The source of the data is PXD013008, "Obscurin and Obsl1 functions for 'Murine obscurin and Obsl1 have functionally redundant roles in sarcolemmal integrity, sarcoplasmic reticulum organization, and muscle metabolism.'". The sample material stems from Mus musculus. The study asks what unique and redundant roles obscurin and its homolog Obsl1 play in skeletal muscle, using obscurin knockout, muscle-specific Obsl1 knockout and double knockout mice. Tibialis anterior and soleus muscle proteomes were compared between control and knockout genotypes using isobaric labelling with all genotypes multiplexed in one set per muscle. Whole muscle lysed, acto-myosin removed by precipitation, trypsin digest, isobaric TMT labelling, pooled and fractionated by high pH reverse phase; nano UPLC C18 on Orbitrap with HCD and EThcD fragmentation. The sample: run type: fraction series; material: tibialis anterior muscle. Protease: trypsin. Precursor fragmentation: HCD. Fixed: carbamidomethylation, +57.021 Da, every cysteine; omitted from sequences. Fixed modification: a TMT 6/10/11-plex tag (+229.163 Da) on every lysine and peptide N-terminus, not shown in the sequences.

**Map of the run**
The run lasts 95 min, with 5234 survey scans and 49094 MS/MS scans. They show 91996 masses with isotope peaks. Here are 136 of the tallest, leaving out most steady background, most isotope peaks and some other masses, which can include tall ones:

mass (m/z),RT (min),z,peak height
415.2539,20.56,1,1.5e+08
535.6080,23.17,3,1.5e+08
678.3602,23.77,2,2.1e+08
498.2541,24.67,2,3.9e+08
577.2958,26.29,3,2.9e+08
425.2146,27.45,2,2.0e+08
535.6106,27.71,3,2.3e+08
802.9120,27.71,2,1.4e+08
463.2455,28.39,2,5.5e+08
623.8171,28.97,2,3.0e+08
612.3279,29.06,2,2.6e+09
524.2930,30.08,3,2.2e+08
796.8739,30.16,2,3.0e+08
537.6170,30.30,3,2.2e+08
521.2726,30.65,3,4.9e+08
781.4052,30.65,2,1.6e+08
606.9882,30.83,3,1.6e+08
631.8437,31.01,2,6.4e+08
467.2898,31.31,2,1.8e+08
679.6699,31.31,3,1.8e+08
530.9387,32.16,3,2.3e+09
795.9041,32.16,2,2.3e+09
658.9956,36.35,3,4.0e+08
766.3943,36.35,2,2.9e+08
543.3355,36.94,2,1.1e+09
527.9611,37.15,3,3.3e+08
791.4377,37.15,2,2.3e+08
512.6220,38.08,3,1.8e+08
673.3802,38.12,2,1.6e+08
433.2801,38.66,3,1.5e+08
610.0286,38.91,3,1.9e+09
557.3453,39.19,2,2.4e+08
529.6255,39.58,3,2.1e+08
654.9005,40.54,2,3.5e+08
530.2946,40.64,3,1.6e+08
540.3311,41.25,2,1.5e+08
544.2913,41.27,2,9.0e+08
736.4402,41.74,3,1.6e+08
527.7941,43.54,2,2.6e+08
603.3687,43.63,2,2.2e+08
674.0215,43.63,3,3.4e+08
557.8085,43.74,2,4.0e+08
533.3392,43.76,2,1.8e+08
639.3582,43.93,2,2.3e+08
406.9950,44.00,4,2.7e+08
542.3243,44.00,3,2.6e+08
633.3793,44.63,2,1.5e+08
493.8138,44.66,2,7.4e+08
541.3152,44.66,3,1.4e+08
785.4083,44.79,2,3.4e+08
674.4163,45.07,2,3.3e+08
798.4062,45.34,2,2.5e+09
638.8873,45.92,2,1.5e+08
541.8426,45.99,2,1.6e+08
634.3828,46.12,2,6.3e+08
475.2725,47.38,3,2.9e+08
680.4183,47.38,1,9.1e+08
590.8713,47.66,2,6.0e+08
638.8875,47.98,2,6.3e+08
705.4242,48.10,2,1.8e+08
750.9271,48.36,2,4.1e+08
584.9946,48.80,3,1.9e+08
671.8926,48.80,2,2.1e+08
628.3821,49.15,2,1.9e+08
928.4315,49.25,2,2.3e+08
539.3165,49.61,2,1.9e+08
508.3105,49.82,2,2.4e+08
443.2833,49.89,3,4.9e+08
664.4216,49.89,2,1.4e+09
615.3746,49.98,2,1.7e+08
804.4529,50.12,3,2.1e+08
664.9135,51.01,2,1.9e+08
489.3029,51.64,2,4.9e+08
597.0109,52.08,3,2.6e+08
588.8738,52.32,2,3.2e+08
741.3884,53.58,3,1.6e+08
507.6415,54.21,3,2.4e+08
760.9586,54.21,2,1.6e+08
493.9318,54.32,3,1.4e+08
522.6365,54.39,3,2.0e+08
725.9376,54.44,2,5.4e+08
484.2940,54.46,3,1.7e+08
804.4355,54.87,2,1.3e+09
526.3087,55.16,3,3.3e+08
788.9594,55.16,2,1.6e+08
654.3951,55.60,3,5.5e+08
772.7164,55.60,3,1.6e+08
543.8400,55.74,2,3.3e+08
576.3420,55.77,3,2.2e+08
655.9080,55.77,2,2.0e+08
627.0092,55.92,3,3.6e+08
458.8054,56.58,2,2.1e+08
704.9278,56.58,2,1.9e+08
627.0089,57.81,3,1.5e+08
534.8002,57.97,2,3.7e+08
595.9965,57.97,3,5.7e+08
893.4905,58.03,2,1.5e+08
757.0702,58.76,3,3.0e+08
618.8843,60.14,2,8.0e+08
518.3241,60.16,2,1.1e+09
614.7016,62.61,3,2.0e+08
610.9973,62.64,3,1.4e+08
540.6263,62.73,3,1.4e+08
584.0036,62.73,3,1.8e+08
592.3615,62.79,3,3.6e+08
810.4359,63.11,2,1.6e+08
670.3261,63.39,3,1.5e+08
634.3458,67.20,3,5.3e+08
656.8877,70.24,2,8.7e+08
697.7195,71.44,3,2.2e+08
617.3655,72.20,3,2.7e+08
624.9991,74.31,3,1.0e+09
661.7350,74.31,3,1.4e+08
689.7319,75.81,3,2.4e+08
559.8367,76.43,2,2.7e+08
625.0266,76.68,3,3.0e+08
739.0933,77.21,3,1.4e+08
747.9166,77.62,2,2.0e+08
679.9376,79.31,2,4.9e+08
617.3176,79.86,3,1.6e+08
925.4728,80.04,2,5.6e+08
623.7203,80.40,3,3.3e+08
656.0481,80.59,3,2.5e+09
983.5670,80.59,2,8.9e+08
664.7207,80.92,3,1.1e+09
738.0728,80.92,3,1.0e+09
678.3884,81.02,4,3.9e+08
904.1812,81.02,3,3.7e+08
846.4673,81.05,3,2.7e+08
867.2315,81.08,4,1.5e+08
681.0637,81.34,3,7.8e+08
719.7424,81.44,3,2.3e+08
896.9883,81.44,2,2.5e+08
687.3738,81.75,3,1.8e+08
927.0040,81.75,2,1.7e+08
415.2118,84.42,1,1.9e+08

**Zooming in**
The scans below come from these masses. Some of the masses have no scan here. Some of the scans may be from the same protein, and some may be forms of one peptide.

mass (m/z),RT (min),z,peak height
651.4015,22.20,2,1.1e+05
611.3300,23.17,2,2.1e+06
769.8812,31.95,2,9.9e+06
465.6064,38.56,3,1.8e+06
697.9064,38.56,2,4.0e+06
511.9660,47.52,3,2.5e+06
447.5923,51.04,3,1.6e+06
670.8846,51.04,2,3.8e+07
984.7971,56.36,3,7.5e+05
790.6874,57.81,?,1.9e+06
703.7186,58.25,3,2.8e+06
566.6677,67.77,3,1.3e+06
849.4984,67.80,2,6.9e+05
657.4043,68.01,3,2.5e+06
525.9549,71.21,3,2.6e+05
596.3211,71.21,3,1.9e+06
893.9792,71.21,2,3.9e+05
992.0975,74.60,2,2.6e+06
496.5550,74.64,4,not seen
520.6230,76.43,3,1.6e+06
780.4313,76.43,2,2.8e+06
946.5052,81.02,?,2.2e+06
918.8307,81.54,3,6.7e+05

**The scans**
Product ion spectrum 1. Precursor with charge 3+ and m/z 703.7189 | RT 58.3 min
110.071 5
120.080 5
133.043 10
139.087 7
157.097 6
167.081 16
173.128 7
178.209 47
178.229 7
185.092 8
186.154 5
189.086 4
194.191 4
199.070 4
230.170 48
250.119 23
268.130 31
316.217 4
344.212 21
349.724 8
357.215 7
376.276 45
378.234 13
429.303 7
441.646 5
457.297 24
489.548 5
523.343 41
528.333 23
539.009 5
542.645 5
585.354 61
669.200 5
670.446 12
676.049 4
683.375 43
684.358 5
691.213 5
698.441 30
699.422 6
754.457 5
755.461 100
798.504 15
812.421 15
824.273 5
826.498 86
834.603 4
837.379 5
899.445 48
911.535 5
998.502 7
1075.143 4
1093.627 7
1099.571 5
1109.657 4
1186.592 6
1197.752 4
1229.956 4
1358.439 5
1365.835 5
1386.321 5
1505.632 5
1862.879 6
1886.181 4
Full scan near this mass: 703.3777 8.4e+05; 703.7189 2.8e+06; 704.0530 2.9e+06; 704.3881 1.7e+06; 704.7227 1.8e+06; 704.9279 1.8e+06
What it could be:
- NIAGLGAPSTVSECFK: firm, 99%
Source protein: Myomesin-1 (Myom1, Q62234)
Peak annotations:
y1	376.276
y2	523.343
y3	683.375
y4	812.421
y5	899.445
y7	1099.571
y8	1186.592
b1	344.212
b2	457.297
b3	528.333
b4	585.354
b5	698.441
b6	755.461
b7	826.498
b10-H2O	1093.627
a1	316.217
a2	429.303
a5	670.446
a7	798.504
int. PS-CO	157.097
int. PS-H2O	167.081
int. PS	185.092
int. ST	189.086
imm. F	120.080
imm. C(cam)	133.043
intact tag	230.170

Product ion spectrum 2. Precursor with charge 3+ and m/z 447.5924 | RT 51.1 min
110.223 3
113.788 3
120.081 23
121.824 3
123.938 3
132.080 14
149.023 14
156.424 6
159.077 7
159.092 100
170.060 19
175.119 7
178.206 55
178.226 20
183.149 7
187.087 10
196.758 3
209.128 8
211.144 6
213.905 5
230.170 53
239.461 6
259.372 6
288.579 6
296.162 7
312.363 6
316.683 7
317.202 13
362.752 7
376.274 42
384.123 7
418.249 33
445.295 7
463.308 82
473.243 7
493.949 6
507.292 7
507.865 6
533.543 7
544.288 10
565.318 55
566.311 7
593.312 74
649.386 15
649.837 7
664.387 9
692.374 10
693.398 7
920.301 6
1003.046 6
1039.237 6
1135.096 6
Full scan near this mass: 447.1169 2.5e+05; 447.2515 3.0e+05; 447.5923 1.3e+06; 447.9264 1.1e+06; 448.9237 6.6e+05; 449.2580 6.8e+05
What it could be:
- SEFVWSK: good, 95%
Source protein: Myomesin-1 (Myom1, Q62234)
Peak annotations:
y1	376.274
y2	463.308
y3	649.386
b1	317.202
b3	593.312
b4	692.374
y2-H2O	445.295
y3-NH3++	316.683
a2	418.249
a3	565.318
a4	664.387
imm. F	120.081
imm. W	159.092
intact tag	230.170

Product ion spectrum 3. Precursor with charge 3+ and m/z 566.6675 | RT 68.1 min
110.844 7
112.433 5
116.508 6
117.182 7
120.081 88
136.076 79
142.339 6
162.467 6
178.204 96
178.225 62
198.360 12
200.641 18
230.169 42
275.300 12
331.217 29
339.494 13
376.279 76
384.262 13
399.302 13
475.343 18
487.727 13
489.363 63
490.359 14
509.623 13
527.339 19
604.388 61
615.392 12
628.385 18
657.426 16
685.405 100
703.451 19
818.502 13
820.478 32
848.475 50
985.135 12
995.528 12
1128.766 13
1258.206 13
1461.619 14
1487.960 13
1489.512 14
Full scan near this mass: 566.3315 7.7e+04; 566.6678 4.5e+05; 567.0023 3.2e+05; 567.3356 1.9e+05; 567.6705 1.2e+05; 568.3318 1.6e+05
What it could be:
- TPVTGYFVDLK: firm, 99%
Source protein: Myomesin-1 (Myom1, Q62234)
Peak annotations:
y1	376.279
y2	489.363
y3	604.388
y4	703.451
b1	331.217
b3	527.339
b4	628.385
b5	685.405
b6	848.475
b7	995.528
a6	820.478
imm. F	120.081
imm. Y	136.076
intact tag	230.169

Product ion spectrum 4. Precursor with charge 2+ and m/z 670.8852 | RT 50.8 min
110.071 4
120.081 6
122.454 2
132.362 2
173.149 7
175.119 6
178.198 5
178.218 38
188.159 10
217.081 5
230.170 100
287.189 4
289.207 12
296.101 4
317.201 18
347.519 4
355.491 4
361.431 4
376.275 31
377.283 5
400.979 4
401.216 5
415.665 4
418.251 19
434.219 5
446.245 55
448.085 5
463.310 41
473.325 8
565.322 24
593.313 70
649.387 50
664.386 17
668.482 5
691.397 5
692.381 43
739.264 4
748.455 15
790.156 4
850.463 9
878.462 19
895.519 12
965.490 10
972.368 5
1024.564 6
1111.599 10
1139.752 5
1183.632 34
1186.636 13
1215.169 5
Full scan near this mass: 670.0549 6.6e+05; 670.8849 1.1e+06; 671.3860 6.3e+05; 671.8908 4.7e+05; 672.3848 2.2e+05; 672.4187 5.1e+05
The same neutral mass as scan 2, at another charge and at about the same time. Recurring here: scan 2's b1, b3, b4, y1, y2 and y3.
What it could be:
- SEFVWSK: firm, 99%
Source protein: Myomesin-1 (Myom1, Q62234)
Peak annotations:
y1	376.275
y2	463.310
y3	649.387
y4	748.455
y5	895.519
y6	1024.564
b1	317.201
b2	446.245
b3	593.313
b4	692.381
b5	878.462
b6	965.490
a1	289.207
a2	418.251
a3	565.322
a4	664.386
a5	850.463
imm. F	120.081
intact tag	230.170

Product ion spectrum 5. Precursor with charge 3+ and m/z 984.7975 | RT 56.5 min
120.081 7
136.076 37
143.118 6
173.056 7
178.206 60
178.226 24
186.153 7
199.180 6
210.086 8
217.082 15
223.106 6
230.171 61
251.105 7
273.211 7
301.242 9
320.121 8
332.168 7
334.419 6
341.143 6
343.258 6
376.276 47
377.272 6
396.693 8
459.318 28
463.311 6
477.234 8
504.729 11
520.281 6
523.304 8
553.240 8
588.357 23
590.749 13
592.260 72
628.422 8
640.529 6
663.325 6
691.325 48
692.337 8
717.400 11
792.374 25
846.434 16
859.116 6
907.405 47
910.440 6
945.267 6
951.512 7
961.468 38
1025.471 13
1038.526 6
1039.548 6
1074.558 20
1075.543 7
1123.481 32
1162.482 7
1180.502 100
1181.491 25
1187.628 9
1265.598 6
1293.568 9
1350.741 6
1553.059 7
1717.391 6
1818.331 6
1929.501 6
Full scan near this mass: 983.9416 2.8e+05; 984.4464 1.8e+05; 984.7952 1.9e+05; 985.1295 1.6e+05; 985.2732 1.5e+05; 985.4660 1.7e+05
What it could be:
- SCDVTDTDGIASSYLIDEEEM[+15.9949]K: firm, 99%
Source protein: Myomesin-1 (Myom1, Q62234)
Peak annotations:
y1	376.276
y5	910.440
y6	1025.471
b2	477.234
b3	592.260
b4	691.325
b5	792.374
b6	907.405
b8	1123.481
b9	1180.502
b10	1293.568
y3-CH4SO	588.357
y4-CH4SO	717.400
y6-CH4SO	961.468
y6-NH3++	504.729
y7-CH4SO	1074.558
b9-H2O	1162.482
int. DG	173.056
int. TD	217.082
int. SY-CO	223.106
int. SY	251.105
imm. Y	136.076
intact tag	230.171

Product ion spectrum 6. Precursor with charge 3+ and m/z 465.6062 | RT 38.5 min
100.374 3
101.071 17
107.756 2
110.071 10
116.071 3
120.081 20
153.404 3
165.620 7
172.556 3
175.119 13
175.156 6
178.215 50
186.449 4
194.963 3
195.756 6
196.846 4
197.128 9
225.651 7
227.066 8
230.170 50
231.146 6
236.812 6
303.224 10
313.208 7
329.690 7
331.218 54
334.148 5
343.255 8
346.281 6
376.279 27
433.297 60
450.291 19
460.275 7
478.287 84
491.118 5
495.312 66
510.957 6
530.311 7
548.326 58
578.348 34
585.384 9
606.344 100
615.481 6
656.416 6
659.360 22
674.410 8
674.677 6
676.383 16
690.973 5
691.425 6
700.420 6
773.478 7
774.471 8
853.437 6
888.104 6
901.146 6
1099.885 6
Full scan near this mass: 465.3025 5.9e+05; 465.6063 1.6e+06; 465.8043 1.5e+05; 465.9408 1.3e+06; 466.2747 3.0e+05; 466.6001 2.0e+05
What it could be:
- TFQIQDGK: firm, 99%
Source protein: Myomesin-1 (Myom1, Q62234)
Peak annotations:
y1	376.279
y2	433.297
y3	548.326
y4	676.383
b1	331.218
b2	478.287
b3	606.344
y3-H2O	530.311
y4-NH3	659.360
y4-H2O++	329.690
b2-H2O	460.275
a1	303.224
a2	450.291
a3	578.348
imm. Q	101.071
imm. F	120.081
intact tag	230.170

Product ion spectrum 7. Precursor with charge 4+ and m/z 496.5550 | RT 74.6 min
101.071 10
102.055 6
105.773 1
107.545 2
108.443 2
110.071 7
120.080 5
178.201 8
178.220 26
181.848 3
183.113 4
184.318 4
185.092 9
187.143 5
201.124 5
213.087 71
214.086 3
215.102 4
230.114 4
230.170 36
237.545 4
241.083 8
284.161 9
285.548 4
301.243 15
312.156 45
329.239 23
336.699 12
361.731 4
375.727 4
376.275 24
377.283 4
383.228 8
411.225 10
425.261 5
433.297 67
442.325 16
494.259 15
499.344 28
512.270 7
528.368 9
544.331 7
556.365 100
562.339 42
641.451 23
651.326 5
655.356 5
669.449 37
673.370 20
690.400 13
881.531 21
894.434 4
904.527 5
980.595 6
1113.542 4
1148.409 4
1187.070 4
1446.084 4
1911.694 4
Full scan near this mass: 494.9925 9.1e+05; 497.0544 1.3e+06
What it could be:
- VLGGLPDVVTIQEGK: firm, 99%
Source protein: Myomesin-1 (Myom1, Q62234)
Peak annotations:
y1	376.275
y2	433.297
y3	562.339
y4	690.400
y6	904.527
b1	329.239
b2	442.325
b3	499.344
b4	556.365
b5	669.449
b7	881.531
b8	980.595
y3-H2O	544.331
y4-NH3	673.370
y4-H2O++	336.699
a1	301.243
a4	528.368
a5	641.451
int. VT-H2O	183.113
int. PD-CO	185.092
int. VT	201.124
int. PD	213.087
int. DV	215.102
int. PDV	312.156
int. PDVV	411.225
int. PDVVT	512.270
imm. Q	101.071
imm. E	102.055
intact tag	230.170

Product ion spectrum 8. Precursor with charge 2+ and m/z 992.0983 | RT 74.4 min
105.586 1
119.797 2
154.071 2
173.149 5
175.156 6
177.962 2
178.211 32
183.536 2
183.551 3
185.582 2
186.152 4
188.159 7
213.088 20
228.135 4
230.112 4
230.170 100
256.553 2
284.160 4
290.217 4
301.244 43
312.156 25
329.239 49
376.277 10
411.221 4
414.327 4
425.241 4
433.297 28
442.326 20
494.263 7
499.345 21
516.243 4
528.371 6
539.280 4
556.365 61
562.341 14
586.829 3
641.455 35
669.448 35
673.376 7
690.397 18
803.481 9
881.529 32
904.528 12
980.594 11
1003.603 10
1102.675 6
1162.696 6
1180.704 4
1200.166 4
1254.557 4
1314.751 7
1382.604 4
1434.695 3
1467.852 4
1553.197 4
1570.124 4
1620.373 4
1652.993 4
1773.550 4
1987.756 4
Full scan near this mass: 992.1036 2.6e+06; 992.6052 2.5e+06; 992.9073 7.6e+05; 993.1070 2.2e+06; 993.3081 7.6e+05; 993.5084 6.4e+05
The same neutral mass as scan 7, at another charge and at about the same time. The peaks in common include scan 7's b5, b7, b8, y1, y2, y3, y4 and y6.
What it could be:
- VLGGLPDVVTIQEGK: firm, 99%
Source protein: Myomesin-1 (Myom1, Q62234)
Peak annotations:
y1	376.277
y2	433.297
y3	562.341
y4	690.397
y5	803.481
y6	904.528
y7	1003.603
y8	1102.675
y10	1314.751
b1	329.239
b2	442.326
b3	499.345
b4	556.365
b5	669.448
b7	881.529
b8	980.594
b10	1180.704
y4-NH3	673.376
b10-H2O	1162.696
a1	301.244
a2	414.327
a4	528.371
a5	641.455
int. PD	213.088
int. LGG	228.135
int. PDV	312.156
int. PDVV	411.221
int. LPDV	425.241
intact tag	230.170

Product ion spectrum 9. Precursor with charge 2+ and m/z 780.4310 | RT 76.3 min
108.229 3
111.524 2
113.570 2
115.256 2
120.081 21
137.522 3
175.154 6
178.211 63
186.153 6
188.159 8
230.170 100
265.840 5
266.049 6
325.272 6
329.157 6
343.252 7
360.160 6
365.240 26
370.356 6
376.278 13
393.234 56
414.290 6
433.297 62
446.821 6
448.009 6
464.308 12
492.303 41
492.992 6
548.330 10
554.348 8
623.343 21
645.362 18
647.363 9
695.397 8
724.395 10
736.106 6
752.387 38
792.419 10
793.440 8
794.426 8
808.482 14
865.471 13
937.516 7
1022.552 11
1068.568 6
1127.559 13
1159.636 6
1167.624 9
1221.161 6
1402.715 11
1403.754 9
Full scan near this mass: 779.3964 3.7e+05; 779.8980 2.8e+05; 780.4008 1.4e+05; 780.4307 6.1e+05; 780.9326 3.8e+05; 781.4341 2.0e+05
What it could be:
- YVMELFDGK: firm, 99%
Source protein: Myomesin-1 (Myom1, Q62234)
Peak annotations:
y1	376.278
y2	433.297
y3	548.330
y4	695.397
y5	808.482
y6	937.516
y7	1068.568
y8	1167.624
b1	393.234
b2	492.303
b3	623.343
b4	752.387
b5	865.471
b7	1127.559
a1	365.240
a2	464.308
a4	724.395
int. VME	360.160
imm. F	120.081
intact tag	230.170

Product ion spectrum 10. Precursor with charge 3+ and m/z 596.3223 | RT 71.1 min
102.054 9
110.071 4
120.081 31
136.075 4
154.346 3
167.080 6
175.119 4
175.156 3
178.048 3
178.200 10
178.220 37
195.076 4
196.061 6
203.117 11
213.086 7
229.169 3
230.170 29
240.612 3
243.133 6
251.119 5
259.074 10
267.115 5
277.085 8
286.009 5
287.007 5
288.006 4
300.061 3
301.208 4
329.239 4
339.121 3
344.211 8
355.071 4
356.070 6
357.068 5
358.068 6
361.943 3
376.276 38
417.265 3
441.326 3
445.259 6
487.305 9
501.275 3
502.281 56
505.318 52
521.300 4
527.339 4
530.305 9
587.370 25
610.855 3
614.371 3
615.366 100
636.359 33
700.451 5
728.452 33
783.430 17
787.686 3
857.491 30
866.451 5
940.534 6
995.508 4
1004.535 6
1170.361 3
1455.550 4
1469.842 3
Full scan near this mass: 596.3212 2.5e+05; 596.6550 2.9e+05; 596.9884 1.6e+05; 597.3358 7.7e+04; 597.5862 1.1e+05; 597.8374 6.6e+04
What it could be:
- NTGIIEM[+15.9949]FMEK: firm, 99%
Source protein: Myomesin-1 (Myom1, Q62234)
Peak annotations:
y1	376.276
y2	505.318
y3	636.359
y4	783.430
b1	344.211
b2	445.259
b3	502.281
b4	615.366
b5	728.452
b6	857.491
b7	1004.535
y2-H2O	487.305
y6-CH4SO	995.508
b7-CH4SO	940.534
a2	417.265
a4	587.370
a5	700.451
int. IE	243.133
int. EM[+15.9949]-H2O	259.074
int. EM[+15.9949]	277.085
imm. E	102.054
imm. F	120.081
intact tag	230.170

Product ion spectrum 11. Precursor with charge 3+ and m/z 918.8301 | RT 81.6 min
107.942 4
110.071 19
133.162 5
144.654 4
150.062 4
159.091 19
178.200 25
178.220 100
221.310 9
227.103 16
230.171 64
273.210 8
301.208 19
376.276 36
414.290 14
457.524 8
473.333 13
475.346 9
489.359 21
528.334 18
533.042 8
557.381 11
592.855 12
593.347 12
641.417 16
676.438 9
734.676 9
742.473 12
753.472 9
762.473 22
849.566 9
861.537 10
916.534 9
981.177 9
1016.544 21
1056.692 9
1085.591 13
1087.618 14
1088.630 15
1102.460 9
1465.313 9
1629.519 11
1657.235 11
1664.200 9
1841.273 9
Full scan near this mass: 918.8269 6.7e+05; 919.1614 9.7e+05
What it could be:
- ALNLTCNVWGDPPPEVSWLK: firm, 99%
Source protein: Myomesin-1 (Myom1, Q62234)
Peak annotations:
y1	376.276
y2	489.359
y4	762.473
y5	861.537
y7	1087.618
y8++	592.855
b1	301.208
b2	414.290
b3	528.334
b4	641.417
b5	742.473
b7	1016.544
a1	273.210
imm. W	159.091
intact tag	230.171
y7 iso1	1088.630

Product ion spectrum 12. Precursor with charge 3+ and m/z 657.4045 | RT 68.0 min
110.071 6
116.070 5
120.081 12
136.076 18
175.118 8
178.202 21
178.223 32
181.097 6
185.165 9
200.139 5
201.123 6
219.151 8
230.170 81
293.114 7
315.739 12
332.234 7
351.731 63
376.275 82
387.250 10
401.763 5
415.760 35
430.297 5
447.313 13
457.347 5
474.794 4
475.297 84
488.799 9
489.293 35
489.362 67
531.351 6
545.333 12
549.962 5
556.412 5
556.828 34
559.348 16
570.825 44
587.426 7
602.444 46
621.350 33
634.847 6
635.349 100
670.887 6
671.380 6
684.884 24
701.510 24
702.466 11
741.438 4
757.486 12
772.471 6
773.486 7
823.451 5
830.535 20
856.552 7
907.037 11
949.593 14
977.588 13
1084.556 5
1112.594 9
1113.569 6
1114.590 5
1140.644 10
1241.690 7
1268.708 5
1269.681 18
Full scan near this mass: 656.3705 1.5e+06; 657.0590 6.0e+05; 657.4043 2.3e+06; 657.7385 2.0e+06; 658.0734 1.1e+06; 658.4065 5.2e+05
What it could be:
- KDAGFYEVILK: firm, 99%
Source protein: Myomesin-1 (Myom1, Q62234)
Peak annotations:
y1	376.275
y2	489.362
y3	602.444
y4	701.510
b1	587.426
b2	702.466
b2++	351.731
b3	773.486
b3++	387.250
b4++	415.760
b5	977.588
b5++	489.293
b6	1140.644
b6++	570.825
b7	1269.681
b7++	635.349
b8++	684.884
y6-NH3++	488.799
a5	949.593
a7	1241.690
int. YE	293.114
imm. F	120.081
imm. Y	136.076
intact tag	230.170

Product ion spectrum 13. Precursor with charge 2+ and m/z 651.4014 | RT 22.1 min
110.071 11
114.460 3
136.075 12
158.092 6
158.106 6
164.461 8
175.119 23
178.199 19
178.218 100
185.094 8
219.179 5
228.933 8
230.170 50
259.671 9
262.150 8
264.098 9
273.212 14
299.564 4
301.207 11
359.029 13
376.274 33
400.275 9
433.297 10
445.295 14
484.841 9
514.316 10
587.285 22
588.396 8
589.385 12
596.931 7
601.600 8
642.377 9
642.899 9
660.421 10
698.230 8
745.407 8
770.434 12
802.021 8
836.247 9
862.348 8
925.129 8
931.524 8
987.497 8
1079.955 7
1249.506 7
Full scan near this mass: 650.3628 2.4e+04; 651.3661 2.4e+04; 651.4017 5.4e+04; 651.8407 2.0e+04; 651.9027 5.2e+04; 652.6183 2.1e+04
What it could be:
- AVNQAGVGK: firm, 99%
Source protein: Myomesin-1 (Myom1, Q62234)
Peak annotations:
y1	376.274
y2	433.297
y4	589.385
y5	660.421
b1	301.207
b2	400.275
b3	514.316
b4	642.377
b6	770.434
a1	273.212
intact tag	230.170

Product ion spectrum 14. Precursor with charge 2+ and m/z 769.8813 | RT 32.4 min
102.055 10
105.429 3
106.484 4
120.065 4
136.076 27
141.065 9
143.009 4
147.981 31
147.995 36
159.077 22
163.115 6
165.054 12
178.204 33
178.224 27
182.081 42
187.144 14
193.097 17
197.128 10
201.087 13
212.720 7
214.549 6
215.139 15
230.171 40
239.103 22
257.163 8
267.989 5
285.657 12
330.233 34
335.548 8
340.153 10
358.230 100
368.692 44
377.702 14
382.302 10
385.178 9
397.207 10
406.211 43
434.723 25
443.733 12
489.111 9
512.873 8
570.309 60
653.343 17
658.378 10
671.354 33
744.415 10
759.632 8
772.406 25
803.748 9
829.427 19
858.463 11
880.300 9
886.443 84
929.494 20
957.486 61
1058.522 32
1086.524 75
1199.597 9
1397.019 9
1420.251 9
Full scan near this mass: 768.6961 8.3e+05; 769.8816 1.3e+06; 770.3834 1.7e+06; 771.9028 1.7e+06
What it could be:
- QPDTTGGAEITGY: firm, 99%
Source protein: Myomesin-1 (Myom1, Q62234)
Peak annotations:
y1	182.081
y2	239.103
y3	340.153
b1	358.230
b3	570.309
b4	671.354
b5	772.406
b6	829.427
b7	886.443
b8	957.486
b9	1086.524
b4-H2O	653.343
a1	330.233
a8	929.494
int. TG-H2O	141.065
int. TG	159.077
int. IT-CO	187.144
int. IT-H2O	197.128
int. AE	201.087
int. IT	215.139
imm. E	102.055
imm. Y	136.076
intact tag	230.171

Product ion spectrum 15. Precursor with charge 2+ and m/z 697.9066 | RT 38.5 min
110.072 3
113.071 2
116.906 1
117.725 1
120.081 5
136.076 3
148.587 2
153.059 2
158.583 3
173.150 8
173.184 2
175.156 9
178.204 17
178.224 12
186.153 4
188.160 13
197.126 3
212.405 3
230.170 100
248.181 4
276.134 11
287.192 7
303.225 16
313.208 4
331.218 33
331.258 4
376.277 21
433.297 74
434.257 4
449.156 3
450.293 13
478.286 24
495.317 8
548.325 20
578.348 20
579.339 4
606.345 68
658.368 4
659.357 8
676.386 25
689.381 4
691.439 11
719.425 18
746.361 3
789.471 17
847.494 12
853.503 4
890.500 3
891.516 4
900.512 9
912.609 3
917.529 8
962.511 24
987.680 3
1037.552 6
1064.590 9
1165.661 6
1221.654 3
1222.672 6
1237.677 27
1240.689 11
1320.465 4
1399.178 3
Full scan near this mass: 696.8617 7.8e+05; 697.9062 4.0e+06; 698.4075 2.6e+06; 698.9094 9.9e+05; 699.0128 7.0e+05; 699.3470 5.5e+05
The same neutral mass as scan 6, in a different charge state and at about the same time. Recurring here: that scan's b1, b2, b3, y1, y2, y3 and y4.
What it could be:
- TFQIQDGK: firm, 99%
Source protein: Myomesin-1 (Myom1, Q62234)
Peak annotations:
y1	376.277
y2	433.297
y3	548.325
y4	676.386
y5	789.471
y6	917.529
y7	1064.590
b1	331.218
b2	478.286
b3	606.345
b4	719.425
b5	847.494
b6	962.511
y4-H2O	658.368
y4-NH3	659.357
y6-NH3	900.512
a1	303.225
a2	450.293
a3	578.348
a4	691.439
prec-NH3++	689.381
int. FQ	276.134
imm. F	120.081
intact tag	230.170

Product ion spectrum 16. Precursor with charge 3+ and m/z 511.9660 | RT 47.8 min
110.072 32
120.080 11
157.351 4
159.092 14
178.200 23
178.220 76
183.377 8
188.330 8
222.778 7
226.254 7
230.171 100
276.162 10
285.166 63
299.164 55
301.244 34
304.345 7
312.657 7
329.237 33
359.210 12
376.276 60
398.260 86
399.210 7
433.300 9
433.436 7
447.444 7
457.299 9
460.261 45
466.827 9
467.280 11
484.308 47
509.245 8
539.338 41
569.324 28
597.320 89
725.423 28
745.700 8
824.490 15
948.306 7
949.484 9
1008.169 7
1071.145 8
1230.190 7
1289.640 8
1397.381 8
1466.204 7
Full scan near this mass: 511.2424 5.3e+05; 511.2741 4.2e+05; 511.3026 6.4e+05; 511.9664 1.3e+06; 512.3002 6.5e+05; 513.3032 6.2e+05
What it could be:
- ETHIVWYK: firm, 99%
Source protein: Myomesin-1 (Myom1, Q62234)
Peak annotations:
y1	376.276
y2	539.338
y3	725.423
y4	824.490
b1	359.210
b2	460.261
b3	597.320
b3++	299.164
a3	569.324
imm. H	110.072
imm. W	159.092
intact tag	230.171

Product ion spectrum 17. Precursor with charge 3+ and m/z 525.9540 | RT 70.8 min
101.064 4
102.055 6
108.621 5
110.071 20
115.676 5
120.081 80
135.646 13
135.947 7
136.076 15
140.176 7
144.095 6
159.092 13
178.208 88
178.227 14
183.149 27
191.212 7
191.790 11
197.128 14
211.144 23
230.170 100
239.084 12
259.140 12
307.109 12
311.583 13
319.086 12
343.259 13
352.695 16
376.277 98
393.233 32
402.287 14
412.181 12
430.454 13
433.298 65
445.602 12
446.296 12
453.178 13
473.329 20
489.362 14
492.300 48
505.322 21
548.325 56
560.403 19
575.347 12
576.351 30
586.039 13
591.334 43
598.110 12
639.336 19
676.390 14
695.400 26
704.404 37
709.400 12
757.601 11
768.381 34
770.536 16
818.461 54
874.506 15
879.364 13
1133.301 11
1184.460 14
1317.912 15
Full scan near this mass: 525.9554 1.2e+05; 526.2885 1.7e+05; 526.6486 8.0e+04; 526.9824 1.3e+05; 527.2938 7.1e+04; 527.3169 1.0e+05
Relative to scan 9, the neutral mass is about 15.99 Da heavier. Recurring here: scan 9's b1, b2, y1, y2, y3 and y4. Moved by the same mass: scan 9's b3 to 639.336, b4 to 768.381.
What it could be:
- YVM[+15.9949]ELFDGK: firm, 99%
Source protein: Myomesin-1 (Myom1, Q62234)
Peak annotations:
y1	376.277
y2	433.298
y3	548.325
y4	695.400
b1	393.233
b2	492.300
b3	639.336
b4	768.381
imm. E	102.055
imm. F	120.081
imm. Y	136.076
intact tag	230.170

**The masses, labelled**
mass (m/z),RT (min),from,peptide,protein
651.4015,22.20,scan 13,AVNQAGVGK,Myom1
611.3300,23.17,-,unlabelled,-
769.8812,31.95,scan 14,QPDTTGGAEITGY,Myom1
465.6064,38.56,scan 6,TFQIQDGK,Myom1
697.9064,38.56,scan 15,TFQIQDGK,Myom1
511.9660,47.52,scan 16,ETHIVWYK,Myom1
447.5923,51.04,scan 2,SEFVWSK,Myom1
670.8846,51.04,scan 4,SEFVWSK,Myom1
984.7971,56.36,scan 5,SCDVTDTDGIASSYLIDEEEM[+15.9949]K,Myom1
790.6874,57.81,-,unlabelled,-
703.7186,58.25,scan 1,NIAGLGAPSTVSECFK,Myom1
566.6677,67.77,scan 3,TPVTGYFVDLK,Myom1
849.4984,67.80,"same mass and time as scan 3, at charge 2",TPVTGYFVDLK,Myom1
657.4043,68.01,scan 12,KDAGFYEVILK,Myom1
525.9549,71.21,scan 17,YVM[+15.9949]ELFDGK,Myom1
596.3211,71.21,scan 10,NTGIIEM[+15.9949]FMEK,Myom1
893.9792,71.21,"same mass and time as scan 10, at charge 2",NTGIIEM[+15.9949]FMEK,Myom1
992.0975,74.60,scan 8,VLGGLPDVVTIQEGK,Myom1
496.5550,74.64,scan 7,VLGGLPDVVTIQEGK,Myom1
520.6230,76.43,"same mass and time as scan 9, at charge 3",YVMELFDGK,Myom1
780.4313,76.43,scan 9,YVMELFDGK,Myom1
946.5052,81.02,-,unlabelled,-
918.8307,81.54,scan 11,ALNLTCNVWGDPPPEVSWLK,Myom1

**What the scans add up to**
- Scans 1, 2, 3, 4, 5, 6, 7, 8, 9, 10, 11, 12, 13, 14, 15, 16 and 17: 13 peptides of Myomesin-1 (Myom1, Q62234). These scans cover residues 938-950, 997-1012, 1050-1060, 1099-1107, 1149-1155, 1191-1212, 1279-1289, 1299-1306, 1368-1375, 1403-1413, 1511-1519 and 1556-1590 of its 1667 residues.